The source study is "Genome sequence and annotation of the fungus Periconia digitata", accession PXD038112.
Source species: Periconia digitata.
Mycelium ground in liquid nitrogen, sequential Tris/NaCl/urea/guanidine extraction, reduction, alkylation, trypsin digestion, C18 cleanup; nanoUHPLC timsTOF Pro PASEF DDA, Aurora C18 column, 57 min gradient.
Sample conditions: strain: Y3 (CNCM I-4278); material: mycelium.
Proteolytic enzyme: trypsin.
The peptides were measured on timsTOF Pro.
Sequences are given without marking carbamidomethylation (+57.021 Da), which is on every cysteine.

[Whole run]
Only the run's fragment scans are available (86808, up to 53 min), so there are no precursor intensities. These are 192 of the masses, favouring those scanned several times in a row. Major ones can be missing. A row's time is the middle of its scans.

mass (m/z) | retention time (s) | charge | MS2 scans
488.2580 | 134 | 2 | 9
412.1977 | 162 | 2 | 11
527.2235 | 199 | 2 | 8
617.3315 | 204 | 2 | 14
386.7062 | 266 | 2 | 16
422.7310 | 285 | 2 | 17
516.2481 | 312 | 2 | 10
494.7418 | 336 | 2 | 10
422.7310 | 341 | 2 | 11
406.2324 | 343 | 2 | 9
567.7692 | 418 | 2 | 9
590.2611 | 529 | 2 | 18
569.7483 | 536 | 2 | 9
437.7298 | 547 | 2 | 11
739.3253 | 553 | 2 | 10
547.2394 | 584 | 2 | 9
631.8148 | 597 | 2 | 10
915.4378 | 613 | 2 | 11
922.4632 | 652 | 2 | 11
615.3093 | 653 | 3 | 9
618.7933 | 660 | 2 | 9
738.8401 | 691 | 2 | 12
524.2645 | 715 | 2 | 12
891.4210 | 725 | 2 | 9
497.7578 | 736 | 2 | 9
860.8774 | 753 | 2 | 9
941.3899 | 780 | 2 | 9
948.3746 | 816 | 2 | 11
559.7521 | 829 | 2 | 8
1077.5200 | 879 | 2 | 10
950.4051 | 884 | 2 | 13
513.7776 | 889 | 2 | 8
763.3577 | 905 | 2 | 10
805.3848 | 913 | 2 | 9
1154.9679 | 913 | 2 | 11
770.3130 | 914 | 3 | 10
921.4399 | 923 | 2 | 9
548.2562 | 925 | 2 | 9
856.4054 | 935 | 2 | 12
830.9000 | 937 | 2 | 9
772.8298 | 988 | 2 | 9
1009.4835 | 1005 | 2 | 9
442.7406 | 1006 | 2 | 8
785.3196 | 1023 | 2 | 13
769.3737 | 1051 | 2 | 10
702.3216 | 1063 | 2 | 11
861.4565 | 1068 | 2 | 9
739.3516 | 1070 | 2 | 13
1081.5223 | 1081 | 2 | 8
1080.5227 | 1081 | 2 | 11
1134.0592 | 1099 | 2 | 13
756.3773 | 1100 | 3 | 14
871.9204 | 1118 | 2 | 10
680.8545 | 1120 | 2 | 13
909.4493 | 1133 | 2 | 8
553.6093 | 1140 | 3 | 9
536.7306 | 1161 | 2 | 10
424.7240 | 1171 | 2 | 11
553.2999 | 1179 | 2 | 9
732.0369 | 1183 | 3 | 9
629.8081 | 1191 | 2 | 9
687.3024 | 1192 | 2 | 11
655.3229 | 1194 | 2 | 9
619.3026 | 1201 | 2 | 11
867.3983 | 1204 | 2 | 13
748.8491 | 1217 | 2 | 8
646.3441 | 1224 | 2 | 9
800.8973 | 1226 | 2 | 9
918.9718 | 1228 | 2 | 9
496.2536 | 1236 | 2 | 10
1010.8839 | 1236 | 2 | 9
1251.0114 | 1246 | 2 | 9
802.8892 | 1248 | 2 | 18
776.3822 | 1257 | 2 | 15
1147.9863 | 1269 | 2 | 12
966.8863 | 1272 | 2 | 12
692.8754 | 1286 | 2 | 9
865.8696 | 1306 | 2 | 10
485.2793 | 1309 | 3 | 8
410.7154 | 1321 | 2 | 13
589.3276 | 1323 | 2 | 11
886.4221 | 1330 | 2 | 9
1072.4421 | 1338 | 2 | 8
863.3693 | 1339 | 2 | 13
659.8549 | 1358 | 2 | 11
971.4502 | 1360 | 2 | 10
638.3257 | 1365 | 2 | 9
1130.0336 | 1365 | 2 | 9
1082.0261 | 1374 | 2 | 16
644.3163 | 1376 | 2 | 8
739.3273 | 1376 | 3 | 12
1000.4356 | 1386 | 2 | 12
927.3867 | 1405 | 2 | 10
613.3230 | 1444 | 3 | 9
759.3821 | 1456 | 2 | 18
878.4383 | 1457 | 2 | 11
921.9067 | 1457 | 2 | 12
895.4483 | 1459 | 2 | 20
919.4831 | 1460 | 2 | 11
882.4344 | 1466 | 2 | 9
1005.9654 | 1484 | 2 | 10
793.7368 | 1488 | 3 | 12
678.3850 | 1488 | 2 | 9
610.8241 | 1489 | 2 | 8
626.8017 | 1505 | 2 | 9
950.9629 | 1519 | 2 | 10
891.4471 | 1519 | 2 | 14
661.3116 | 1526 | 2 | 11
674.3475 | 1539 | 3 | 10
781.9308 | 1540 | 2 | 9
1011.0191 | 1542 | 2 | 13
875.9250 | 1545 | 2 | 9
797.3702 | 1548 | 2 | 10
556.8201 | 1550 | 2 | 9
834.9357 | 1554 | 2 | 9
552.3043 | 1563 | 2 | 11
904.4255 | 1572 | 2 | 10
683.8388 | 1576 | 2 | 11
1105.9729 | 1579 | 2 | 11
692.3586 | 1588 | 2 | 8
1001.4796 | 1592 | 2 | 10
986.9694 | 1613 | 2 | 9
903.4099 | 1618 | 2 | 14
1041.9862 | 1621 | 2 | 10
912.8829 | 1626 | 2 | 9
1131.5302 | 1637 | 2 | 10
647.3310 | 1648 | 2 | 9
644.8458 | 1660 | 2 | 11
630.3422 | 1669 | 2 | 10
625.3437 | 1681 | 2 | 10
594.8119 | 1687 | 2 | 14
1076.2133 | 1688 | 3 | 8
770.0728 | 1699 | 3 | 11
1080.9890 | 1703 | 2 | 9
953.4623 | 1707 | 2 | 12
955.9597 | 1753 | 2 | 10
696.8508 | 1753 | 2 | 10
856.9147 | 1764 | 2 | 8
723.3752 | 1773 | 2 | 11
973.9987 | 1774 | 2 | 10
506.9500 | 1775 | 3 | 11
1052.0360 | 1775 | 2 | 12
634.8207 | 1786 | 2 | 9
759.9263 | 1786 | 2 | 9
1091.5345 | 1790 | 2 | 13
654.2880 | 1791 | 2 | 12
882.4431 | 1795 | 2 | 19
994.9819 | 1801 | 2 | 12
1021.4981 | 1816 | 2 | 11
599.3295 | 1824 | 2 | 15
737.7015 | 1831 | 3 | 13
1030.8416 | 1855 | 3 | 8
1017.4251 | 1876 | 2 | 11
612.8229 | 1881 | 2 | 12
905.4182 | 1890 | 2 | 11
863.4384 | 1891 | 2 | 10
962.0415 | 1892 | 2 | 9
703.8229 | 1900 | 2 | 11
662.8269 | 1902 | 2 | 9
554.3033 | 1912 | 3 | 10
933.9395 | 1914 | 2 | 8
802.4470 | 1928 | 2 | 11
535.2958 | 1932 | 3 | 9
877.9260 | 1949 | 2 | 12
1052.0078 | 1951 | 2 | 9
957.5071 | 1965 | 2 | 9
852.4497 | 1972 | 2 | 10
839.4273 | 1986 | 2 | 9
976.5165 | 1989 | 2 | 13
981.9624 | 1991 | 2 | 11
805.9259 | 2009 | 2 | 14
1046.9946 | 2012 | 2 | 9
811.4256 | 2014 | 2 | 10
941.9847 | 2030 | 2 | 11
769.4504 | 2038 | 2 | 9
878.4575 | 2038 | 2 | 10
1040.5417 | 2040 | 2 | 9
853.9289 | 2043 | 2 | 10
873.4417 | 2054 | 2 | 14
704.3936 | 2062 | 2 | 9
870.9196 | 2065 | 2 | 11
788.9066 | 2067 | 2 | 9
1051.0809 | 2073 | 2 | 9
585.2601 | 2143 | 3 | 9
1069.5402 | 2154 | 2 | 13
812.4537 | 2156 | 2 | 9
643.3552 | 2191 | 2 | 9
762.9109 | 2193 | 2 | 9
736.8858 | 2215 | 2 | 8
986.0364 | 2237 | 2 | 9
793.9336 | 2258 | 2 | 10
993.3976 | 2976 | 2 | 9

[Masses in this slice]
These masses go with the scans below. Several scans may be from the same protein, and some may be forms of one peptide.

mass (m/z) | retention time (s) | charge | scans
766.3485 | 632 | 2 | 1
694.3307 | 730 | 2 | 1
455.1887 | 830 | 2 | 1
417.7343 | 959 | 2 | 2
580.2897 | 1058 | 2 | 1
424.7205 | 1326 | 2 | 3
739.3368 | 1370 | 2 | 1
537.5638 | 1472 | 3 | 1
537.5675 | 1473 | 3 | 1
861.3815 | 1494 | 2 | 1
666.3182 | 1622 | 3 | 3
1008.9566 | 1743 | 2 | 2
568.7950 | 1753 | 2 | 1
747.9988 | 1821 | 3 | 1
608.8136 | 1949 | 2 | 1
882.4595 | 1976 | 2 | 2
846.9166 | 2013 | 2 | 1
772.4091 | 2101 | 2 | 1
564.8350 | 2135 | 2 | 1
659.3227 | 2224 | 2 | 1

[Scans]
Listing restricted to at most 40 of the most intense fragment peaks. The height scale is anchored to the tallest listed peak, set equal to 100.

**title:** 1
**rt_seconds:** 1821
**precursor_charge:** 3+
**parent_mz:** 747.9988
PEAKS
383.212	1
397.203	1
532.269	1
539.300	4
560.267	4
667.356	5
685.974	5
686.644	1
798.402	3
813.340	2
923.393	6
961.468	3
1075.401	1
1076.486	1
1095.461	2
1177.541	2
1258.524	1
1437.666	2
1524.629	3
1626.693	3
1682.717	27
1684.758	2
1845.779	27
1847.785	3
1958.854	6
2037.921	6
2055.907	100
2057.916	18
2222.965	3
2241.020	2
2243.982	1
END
Proposed sequence: GEPLYGTSEMTDYMQGVAHR (99%)
Explained peaks:
383.21  y3
397.20  b4
532.27  a5
539.30  y5
560.27  b5
667.36  y6
685.97  y18+++
798.40  y7
813.34  y14++
923.39  y16++
961.47  y8
1076.49  y9
1177.54  y10
1524.63  y13
1682.72  y15
1845.78  y16
1958.85  y17
2037.92  y18-H2O
2055.91  y18

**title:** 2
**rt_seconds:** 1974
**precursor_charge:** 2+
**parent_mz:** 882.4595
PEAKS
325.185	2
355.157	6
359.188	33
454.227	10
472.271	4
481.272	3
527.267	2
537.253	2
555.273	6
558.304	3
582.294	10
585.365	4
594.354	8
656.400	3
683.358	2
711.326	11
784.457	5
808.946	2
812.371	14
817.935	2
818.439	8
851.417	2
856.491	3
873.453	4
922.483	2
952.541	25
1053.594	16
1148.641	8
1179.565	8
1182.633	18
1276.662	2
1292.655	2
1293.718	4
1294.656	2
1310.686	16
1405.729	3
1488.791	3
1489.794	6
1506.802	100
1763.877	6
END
Proposed sequence: [Acetyl]-SQPVQETPAQALIPDK (99%)
Explained peaks:
325.19  QPV internal
355.16  b3
359.19  y3
454.23  b4
472.27  y4
481.27  PAQAL internal
555.27  PVQET internal
582.29  b5
585.37  y5
594.35  PAQALI internal
656.40  y6
711.33  b6
784.46  y7
808.95  y15-H2O++
812.37  b7
817.94  y15++
873.45  precursor-H2O++
952.54  y9
1053.59  y10
1179.57  b11
1182.63  y11
1292.66  b12
1310.69  y12
1405.73  b13
1488.79  y14-H2O
1489.79  y14-NH3
1506.80  y14

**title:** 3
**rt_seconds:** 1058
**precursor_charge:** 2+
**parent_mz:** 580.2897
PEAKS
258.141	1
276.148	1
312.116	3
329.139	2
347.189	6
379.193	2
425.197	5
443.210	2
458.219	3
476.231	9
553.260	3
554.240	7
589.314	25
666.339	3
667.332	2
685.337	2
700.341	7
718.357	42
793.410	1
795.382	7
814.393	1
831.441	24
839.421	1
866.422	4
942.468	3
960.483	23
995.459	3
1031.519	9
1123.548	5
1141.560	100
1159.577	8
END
Proposed sequence: QAELELEAEK (99%)
Explained peaks:
258.14  y2-H2O
312.12  b3-NH3
329.14  b3
347.19  y3
425.20  b4-NH3
443.21  AELE internal
458.22  y4-H2O
476.23  y4
553.26  b5-H2O
554.24  b5-NH3
589.31  y5
666.34  b6-H2O
667.33  b6-NH3
700.34  y6-H2O
718.36  y6
795.38  b7-H2O
831.44  y7
866.42  b8-H2O
942.47  y8-H2O
960.48  y8
995.46  b9-H2O
1031.52  y9
1159.58  precursor

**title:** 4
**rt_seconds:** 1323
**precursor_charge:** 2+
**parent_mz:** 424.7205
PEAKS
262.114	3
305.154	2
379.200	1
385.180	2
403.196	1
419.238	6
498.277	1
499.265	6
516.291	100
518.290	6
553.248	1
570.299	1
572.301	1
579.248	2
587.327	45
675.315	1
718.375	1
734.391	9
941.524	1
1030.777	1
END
Proposed sequence: GGFAPIMR (99%)
Explained peaks:
262.11  b3
419.24  y3
498.28  y4-H2O
499.27  y4-NH3
516.29  y4
570.30  y5-NH3
587.33  y5
734.39  y6

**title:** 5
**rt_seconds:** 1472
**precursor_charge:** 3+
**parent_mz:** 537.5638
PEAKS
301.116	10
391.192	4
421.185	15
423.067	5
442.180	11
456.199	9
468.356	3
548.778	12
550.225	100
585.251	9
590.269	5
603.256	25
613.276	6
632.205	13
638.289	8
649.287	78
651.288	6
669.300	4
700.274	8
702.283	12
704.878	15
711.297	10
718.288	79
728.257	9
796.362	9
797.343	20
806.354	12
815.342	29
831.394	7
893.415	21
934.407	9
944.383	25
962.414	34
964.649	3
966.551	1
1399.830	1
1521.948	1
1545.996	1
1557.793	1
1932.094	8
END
Proposed sequence: KDETEDPFVEMDR (99%)
Explained peaks:
421.19  y3
550.23  y4
585.25  b5-H2O
603.26  b5
649.29  y5
700.27  b6-H2O
718.29  b6
796.36  y6
797.34  b7-H2O
815.34  b7
893.42  y7
934.41  a8
944.38  b8-H2O
962.41  b8

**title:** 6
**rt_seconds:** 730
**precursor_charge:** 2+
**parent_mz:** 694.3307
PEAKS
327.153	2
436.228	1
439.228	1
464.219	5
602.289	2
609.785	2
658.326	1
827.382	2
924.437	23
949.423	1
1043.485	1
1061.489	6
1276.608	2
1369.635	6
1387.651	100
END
Proposed sequence: [Acetyl]-AAAAHPATTDTYR (90%)
Explained peaks:
436.23  a5
439.23  y3
464.22  b5
602.29  y11++
827.38  y7
924.44  y8
949.42  b10
1043.49  y9-H2O
1061.49  y9
1387.65  precursor

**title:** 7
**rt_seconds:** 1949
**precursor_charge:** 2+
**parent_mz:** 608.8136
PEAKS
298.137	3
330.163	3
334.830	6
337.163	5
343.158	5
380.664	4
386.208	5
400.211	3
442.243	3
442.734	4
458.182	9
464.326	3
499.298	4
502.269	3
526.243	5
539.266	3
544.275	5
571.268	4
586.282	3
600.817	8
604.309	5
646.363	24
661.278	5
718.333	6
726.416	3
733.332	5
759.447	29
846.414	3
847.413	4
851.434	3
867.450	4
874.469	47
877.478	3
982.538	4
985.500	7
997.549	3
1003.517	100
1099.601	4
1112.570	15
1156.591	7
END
Proposed sequence: NVEDLFLNPR (99%)
Explained peaks:
343.16  b3
386.21  y3
458.18  b4
499.30  y4
502.27  y8++
571.27  b5
646.36  y5
718.33  b6
759.45  y6
874.47  y7
985.50  y8-H2O
1003.52  y8

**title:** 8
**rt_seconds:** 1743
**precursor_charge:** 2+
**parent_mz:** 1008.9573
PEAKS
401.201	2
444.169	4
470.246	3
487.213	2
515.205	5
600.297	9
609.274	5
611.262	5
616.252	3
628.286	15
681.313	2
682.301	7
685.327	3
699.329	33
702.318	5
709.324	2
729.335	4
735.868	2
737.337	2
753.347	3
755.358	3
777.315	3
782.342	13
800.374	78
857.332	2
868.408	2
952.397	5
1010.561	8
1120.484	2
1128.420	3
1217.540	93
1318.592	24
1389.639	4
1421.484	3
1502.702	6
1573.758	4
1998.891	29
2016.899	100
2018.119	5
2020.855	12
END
Proposed sequence: DNDVALATPPANEEFEER (90%)
Explained peaks:
444.17  b4
487.21  a5
515.21  b5
600.30  a6
609.27  y10++
611.26  b6-NH3
628.29  b6
681.31  b7-H2O
682.30  b7-NH3
699.33  b7
709.32  y5
800.37  b8
952.40  y7
1120.48  y9
1217.54  y10
1318.59  y11
1389.64  y12
1502.70  y13
1573.76  y14
2016.90  precursor

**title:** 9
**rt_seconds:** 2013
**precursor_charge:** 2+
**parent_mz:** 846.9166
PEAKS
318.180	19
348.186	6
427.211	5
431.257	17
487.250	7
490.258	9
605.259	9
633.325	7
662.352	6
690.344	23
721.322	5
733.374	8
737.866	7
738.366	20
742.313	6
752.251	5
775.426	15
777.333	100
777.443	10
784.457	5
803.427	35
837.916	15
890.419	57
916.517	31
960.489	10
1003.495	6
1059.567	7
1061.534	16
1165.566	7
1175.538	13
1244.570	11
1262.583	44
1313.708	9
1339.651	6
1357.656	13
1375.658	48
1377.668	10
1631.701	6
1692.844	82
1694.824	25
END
Proposed sequence: AFVLSDGLIGDDAASNK (99%)
Explained peaks:
318.18  b3
348.19  y3
431.26  b4
490.26  y5
633.33  b6
662.35  a7
690.34  b7
737.87  y15++
775.43  a8
777.33  y8
803.43  b8
837.92  precursor-H2O++
890.42  y9
916.52  b9
1003.50  y10
1175.54  y12
1244.57  y13-H2O
1262.58  y13
1357.66  y14-H2O
1375.66  y14
1692.84  precursor

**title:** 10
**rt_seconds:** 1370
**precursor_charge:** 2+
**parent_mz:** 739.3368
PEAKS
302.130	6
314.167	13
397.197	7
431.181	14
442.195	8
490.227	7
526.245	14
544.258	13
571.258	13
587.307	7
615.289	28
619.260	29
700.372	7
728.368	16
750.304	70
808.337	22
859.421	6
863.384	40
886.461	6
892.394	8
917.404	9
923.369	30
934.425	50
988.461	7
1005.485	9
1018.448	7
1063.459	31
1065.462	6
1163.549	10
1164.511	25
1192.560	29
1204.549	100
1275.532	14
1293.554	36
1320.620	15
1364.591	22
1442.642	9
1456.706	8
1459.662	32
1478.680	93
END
Proposed sequence: IAETEALMEEEGR (99%)
Explained peaks:
302.13  AET internal
314.17  b3
490.23  y4
526.25  b5-H2O
544.26  b5
615.29  b6
619.26  y5
728.37  b7
750.30  y6
859.42  b8
863.38  y7
917.40  y8-NH3
934.43  y8
988.46  b9
1063.46  y9
1164.51  y10
1275.53  y11-H2O
1293.55  y11
1364.59  y12

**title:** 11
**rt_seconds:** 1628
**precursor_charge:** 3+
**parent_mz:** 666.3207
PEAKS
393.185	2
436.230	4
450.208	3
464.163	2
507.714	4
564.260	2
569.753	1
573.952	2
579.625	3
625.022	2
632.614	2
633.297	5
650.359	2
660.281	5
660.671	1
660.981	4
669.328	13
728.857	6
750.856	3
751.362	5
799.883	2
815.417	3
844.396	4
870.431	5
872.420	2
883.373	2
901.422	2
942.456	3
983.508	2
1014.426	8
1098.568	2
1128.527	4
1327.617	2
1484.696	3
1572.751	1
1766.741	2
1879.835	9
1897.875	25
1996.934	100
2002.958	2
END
Proposed sequence: VPNGEYPLIDNDPHFNR (99%)
Explained peaks:
393.19  y6++
436.23  y3
450.21  y7++
507.71  y8++
564.26  y9++
633.30  y16+++
660.28  b6
669.33  y11++
750.86  y12++
751.36  y12++ iso1
870.43  b8
983.51  b9
1014.43  y8
1327.62  b12
1879.84  y16-H2O
1897.88  y16
1996.93  precursor

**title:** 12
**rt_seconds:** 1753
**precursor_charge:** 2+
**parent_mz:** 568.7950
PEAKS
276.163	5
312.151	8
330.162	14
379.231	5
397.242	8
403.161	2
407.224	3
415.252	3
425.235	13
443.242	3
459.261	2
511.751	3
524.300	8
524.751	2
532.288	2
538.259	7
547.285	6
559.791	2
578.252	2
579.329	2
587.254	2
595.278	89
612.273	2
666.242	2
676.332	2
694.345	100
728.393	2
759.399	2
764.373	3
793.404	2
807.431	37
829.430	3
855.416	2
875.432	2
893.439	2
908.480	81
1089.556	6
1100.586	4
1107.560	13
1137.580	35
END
Proposed sequence: EVTIVGFDTR (99%)
Explained peaks:
276.16  y2
312.15  b3-H2O
330.16  b3
415.25  a4
425.24  b4-H2O
443.24  b4
524.30  b5-H2O
538.26  y4
559.79  precursor-H2O++
578.25  y5-NH3
595.28  y5
676.33  y6-H2O
694.35  y6
728.39  b7-H2O
807.43  y7
908.48  y8

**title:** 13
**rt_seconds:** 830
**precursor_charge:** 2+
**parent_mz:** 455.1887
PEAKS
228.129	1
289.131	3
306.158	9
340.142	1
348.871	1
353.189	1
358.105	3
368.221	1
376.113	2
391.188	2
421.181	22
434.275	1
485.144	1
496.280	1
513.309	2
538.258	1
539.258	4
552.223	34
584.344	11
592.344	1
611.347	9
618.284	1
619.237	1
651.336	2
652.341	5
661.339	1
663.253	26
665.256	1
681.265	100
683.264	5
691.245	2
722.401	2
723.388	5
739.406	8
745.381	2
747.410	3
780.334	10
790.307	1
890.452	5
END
Proposed sequence: EVEMDMR (99%)
Explained peaks:
289.13  y2-NH3
306.16  y2
358.11  EMD-H2O internal
376.11  EMD internal
421.18  y3
552.22  y4
663.25  y5-H2O
681.27  y5
780.33  y6

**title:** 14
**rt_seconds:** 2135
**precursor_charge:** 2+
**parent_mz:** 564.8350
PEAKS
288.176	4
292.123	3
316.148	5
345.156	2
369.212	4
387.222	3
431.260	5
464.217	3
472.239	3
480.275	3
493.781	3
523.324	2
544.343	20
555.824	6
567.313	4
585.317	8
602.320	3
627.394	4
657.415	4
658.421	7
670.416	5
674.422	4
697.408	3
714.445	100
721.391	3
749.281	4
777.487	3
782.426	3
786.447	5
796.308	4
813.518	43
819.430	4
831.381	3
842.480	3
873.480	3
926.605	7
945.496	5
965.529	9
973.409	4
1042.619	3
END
Proposed sequence: SDLVGLLGNIK (99%)
Explained peaks:
316.15  b3
431.26  y4
472.24  b5
544.34  y5
555.82  precursor-H2O++
567.31  b6-H2O
585.32  b6
714.45  y7
813.52  y8
926.61  y9
965.53  b10-NH3

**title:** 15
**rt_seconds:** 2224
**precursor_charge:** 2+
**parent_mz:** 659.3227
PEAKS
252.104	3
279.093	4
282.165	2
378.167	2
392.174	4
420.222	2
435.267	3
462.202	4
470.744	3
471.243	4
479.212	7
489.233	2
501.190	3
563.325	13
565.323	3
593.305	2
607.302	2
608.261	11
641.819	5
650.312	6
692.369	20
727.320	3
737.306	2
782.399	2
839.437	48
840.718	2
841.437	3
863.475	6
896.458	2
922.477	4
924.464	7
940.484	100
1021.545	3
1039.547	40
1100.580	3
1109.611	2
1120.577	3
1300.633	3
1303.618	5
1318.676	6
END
Proposed sequence: DYVTFEQFIR (99%)
Explained peaks:
279.09  b2
378.17  b3
420.22  y6++
435.27  y3
470.74  y7++
479.21  b4
563.33  y4
593.31  y9-NH3++
608.26  b5-H2O
650.31  precursor-H2O++
692.37  y5
737.31  b6-H2O
839.44  y6
922.48  y7-H2O
940.48  y7
1021.55  y8-H2O
1039.55  y8

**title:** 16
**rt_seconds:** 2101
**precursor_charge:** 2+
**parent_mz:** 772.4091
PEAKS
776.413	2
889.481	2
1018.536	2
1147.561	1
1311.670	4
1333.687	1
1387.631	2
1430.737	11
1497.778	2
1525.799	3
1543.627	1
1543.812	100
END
Proposed sequence: LPSVEELDGVLGTSK (90%)
Explained peaks:
776.41  y8
1018.54  y10
1333.69  y13
1430.74  y14
1543.81  precursor

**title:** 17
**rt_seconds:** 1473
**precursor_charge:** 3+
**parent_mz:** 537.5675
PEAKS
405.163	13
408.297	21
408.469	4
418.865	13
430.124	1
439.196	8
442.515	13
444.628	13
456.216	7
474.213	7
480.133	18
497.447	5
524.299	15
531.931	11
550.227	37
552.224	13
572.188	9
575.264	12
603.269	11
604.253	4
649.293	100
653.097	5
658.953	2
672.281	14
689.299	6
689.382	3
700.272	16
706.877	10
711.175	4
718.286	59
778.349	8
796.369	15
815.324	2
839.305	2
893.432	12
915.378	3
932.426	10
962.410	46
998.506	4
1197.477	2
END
Same precursor as scan 5 and at about the same time. The peaks in common include scan 5's b5, b6, b8, y4, y5, y6 and y7.
Proposed sequence: KDETEDPFVEMDR (99%)
Explained peaks:
456.22  b4-H2O
474.21  b4
550.23  y4
575.26  a5
603.27  b5
649.29  y5
700.27  b6-H2O
718.29  b6
778.35  y6-H2O
796.37  y6
893.43  y7
962.41  b8

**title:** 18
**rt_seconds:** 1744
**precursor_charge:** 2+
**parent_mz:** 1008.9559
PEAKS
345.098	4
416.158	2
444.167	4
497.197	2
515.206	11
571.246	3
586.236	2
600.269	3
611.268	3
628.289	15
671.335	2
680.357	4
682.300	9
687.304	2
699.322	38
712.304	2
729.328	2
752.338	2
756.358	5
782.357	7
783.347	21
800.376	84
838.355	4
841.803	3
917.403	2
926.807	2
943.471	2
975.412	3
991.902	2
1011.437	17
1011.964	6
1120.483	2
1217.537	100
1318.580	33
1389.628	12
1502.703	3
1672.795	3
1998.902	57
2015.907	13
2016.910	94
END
Same precursor as scan 8 and at about the same time. Shared peaks include scan 8's b6, b7, b8, y9, y10, y11, y12 and y13.
Proposed sequence: DNDVALATPPANEEFEER (90%)
Explained peaks:
345.10  b3
444.17  b4
497.20  b5-H2O
515.21  b5
600.27  y10-H2O++
611.27  b6-NH3
628.29  b6
671.34  a7
682.30  b7-NH3
699.32  b7
782.36  b8-H2O
783.35  b8-NH3
800.38  b8
838.36  y6
1120.48  y9
1217.54  y10
1318.58  y11
1389.63  y12
1502.70  y13
1672.80  y15
2016.91  precursor

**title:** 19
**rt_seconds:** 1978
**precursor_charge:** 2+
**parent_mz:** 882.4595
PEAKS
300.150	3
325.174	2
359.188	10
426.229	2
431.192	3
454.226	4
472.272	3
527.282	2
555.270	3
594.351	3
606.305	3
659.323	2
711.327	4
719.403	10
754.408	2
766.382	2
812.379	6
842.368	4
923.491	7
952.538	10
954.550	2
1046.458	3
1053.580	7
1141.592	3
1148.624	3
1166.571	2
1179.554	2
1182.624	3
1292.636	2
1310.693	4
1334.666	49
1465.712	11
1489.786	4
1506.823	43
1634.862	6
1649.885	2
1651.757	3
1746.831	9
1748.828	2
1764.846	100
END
The same precursor as scan 2 and at about the same time. Shared peaks include scan 2's b11, b12, y3, y4, y9, y10, y11 and y12.
Proposed sequence: [Acetyl]-SQPVQETPAQALIPDK (99%)
Explained peaks:
359.19  y3
426.23  a4
454.23  b4
472.27  y4
555.27  PVQET internal
711.33  b6
812.38  b7
952.54  y9
1053.58  y10
1179.55  b11
1182.62  y11
1292.64  b12
1310.69  y12
1489.79  y14-NH3
1634.86  y15

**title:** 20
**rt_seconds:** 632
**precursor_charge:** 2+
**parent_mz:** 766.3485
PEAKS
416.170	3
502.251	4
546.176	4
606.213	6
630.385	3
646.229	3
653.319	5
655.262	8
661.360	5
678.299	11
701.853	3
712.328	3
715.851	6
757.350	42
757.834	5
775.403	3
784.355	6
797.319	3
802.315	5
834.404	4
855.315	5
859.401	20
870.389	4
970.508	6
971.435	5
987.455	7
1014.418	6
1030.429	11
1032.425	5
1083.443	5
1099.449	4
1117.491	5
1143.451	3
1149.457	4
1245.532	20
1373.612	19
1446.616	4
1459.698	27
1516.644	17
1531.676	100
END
Proposed sequence: ASQEEQEEVEEPK (90%)
Explained peaks:
416.17  b4
502.25  y4
655.26  b6-H2O
678.30  y11-H2O++
757.35  precursor-H2O++
757.83  precursor-NH3++
802.32  b7
859.40  y7
987.46  y8
1030.43  b9
1245.53  y10
1373.61  y11
1531.68  precursor

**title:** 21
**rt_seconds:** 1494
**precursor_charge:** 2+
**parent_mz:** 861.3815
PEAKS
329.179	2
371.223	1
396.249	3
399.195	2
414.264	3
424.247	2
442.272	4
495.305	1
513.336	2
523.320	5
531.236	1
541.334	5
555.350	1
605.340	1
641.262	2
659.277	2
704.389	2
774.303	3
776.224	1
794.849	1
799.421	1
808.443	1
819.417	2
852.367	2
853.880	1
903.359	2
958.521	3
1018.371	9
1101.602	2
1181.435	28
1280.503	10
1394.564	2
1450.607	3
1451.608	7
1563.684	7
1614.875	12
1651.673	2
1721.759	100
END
Proposed sequence: ASLGLVYDEDEMHDK (99%)
Explained peaks:
329.18  b4
399.20  y3
424.25  b5-H2O
513.34  a6
523.32  b6-H2O
541.33  b6
641.26  y5-H2O
659.28  y5
704.39  b7
774.30  y6
819.42  b8
852.37  precursor-H2O++
1018.37  y8
1181.44  y9
1280.50  y10
1450.61  y12
1563.68  y13
1721.76  precursor

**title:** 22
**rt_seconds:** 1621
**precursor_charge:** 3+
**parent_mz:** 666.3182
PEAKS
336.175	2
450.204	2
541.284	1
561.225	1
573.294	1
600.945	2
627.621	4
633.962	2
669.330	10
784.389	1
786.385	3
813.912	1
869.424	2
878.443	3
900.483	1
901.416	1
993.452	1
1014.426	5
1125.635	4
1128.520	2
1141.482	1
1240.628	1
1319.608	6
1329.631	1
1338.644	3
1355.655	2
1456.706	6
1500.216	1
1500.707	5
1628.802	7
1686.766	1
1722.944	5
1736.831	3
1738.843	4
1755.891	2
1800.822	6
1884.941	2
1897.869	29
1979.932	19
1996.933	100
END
The same precursor as scan 11 and at about the same time. The peaks in common include scan 11's y7++, y8, y11++ and y16.
Proposed sequence: VPNGEYPLIDNDPHFNR (99%)
Explained peaks:
450.20  y7++
561.23  PNGEY internal
573.29  y4
600.95  y15+++
669.33  y11++
1014.43  y8
1240.63  y10
1500.71  y12
1686.77  y14
1800.82  y15
1897.87  y16
1996.93  precursor

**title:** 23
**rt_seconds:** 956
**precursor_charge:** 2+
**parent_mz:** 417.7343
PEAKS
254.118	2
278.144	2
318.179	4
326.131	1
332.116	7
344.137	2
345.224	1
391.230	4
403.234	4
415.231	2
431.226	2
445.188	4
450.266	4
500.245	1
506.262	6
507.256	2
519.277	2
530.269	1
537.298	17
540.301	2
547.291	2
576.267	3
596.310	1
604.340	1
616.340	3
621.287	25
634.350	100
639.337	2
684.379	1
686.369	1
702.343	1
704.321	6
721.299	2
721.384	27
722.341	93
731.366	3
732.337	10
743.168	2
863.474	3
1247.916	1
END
Proposed sequence: ISPSFVGK (80%)
Explained peaks:
431.23  PSFV internal
450.27  y4
537.30  y5
616.34  y6-H2O
634.35  y6
721.38  y7

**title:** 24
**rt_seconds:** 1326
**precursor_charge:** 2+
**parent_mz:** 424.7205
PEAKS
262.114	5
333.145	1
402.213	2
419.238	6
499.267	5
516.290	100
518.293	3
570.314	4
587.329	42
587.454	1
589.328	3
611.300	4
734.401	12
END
Same precursor as scan 4 and at about the same time. The peaks in common include scan 4's b3, y3, y4, y5 and y6.
Proposed sequence: GGFAPIMR (99%)
Explained peaks:
262.11  b3
402.21  y3-NH3
419.24  y3
499.27  y4-NH3
516.29  y4
570.31  y5-NH3
587.33  y5
734.40  y6

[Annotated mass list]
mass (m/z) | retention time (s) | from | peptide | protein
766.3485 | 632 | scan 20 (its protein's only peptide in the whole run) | ASQEEQEEVEEPK | Cell wall proline rich protein (A0A9W4XKX3) (rests on one peptide)
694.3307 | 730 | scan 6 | [Acetyl]-AAAAHPATTDTYR | Orotidine 5'-phosphate decarboxylase (A0A9W4XWN9)
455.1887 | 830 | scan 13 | EVEMDMR | Uncharacterized protein (A0A9W4XQA0)
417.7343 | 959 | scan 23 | ISPSFVGK (uncertain) | Uncharacterized protein (A0A9W4XQA0), if the peptide is right
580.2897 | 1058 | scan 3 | QAELELEAEK | Uncharacterized protein (A0A9W4XQA0)
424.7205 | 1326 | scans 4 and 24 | GGFAPIMR | Uncharacterized protein (A0A9W4XQA0)
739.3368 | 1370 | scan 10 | IAETEALMEEEGR | Nitrite reductase [NAD(P)H] (A0A9W4XG32)
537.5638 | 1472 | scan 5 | KDETEDPFVEMDR | Nitrite reductase [NAD(P)H] (A0A9W4XG32)
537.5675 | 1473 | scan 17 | KDETEDPFVEMDR | Nitrite reductase [NAD(P)H] (A0A9W4XG32)
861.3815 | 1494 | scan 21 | ASLGLVYDEDEMHDK | Alpha-actinin (A0A9W4UCP6)
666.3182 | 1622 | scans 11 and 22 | VPNGEYPLIDNDPHFNR | Uncharacterized protein (A0A9W4XQA0)
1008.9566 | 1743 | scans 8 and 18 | DNDVALATPPANEEFEER | Orotidine 5'-phosphate decarboxylase (A0A9W4XWN9)
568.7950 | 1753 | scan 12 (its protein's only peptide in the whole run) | EVTIVGFDTR | L-fuconate dehydratase (A0A9W4XU40) (rests on one peptide)
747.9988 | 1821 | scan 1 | GEPLYGTSEMTDYMQGVAHR | Uncharacterized protein (A0A9W4XQA0)
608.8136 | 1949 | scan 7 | NVEDLFLNPR | Nitrite reductase [NAD(P)H] (A0A9W4XG32)
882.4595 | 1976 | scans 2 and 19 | [Acetyl]-SQPVQETPAQALIPDK | Uncharacterized protein (A0A9W4XQA0)
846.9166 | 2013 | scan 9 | AFVLSDGLIGDDAASNK | Nitrite reductase [NAD(P)H] (A0A9W4XG32)
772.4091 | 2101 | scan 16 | LPSVEELDGVLGTSK | Nitrite reductase [NAD(P)H] (A0A9W4XG32)
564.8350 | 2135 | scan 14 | SDLVGLLGNIK | Alpha-actinin (A0A9W4UCP6)
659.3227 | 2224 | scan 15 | DYVTFEQFIR | Alpha-actinin (A0A9W4UCP6)

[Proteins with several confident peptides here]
- Scans 1, 2, 3, 4, 11, 13, 19, 22 and 24: 6 peptides of Uncharacterized protein (PDIGIT_LOCUS13485, A0A9W4XQA0). These scans cover residues 2-34, 72-79, 110-116, 125-144 and 177-186 of its 188 residues. Scan 23 may belong here too.
- Scans 5, 7, 9, 10, 16 and 17: 5 peptides of Nitrite reductase [NAD(P)H] (PDIGIT_LOCUS292, A0A9W4XG32). These scans cover residues 63-75, 138-147, 1029-1045, 1092-1106 and 1111-1123 of its 1167 residues.
- Scans 6, 8 and 18: 2 peptides of Orotidine 5'-phosphate decarboxylase (PDIGIT_LOCUS9433, A0A9W4XWN9). These scans cover residues 2-14 and 205-222 of its 410 residues.
- Scans 14, 15 and 21: 3 peptides of Alpha-actinin (PDIGIT_LOCUS6990, A0A9W4UCP6). These scans cover residues 395-405, 597-611 and 620-629 of its 728 residues.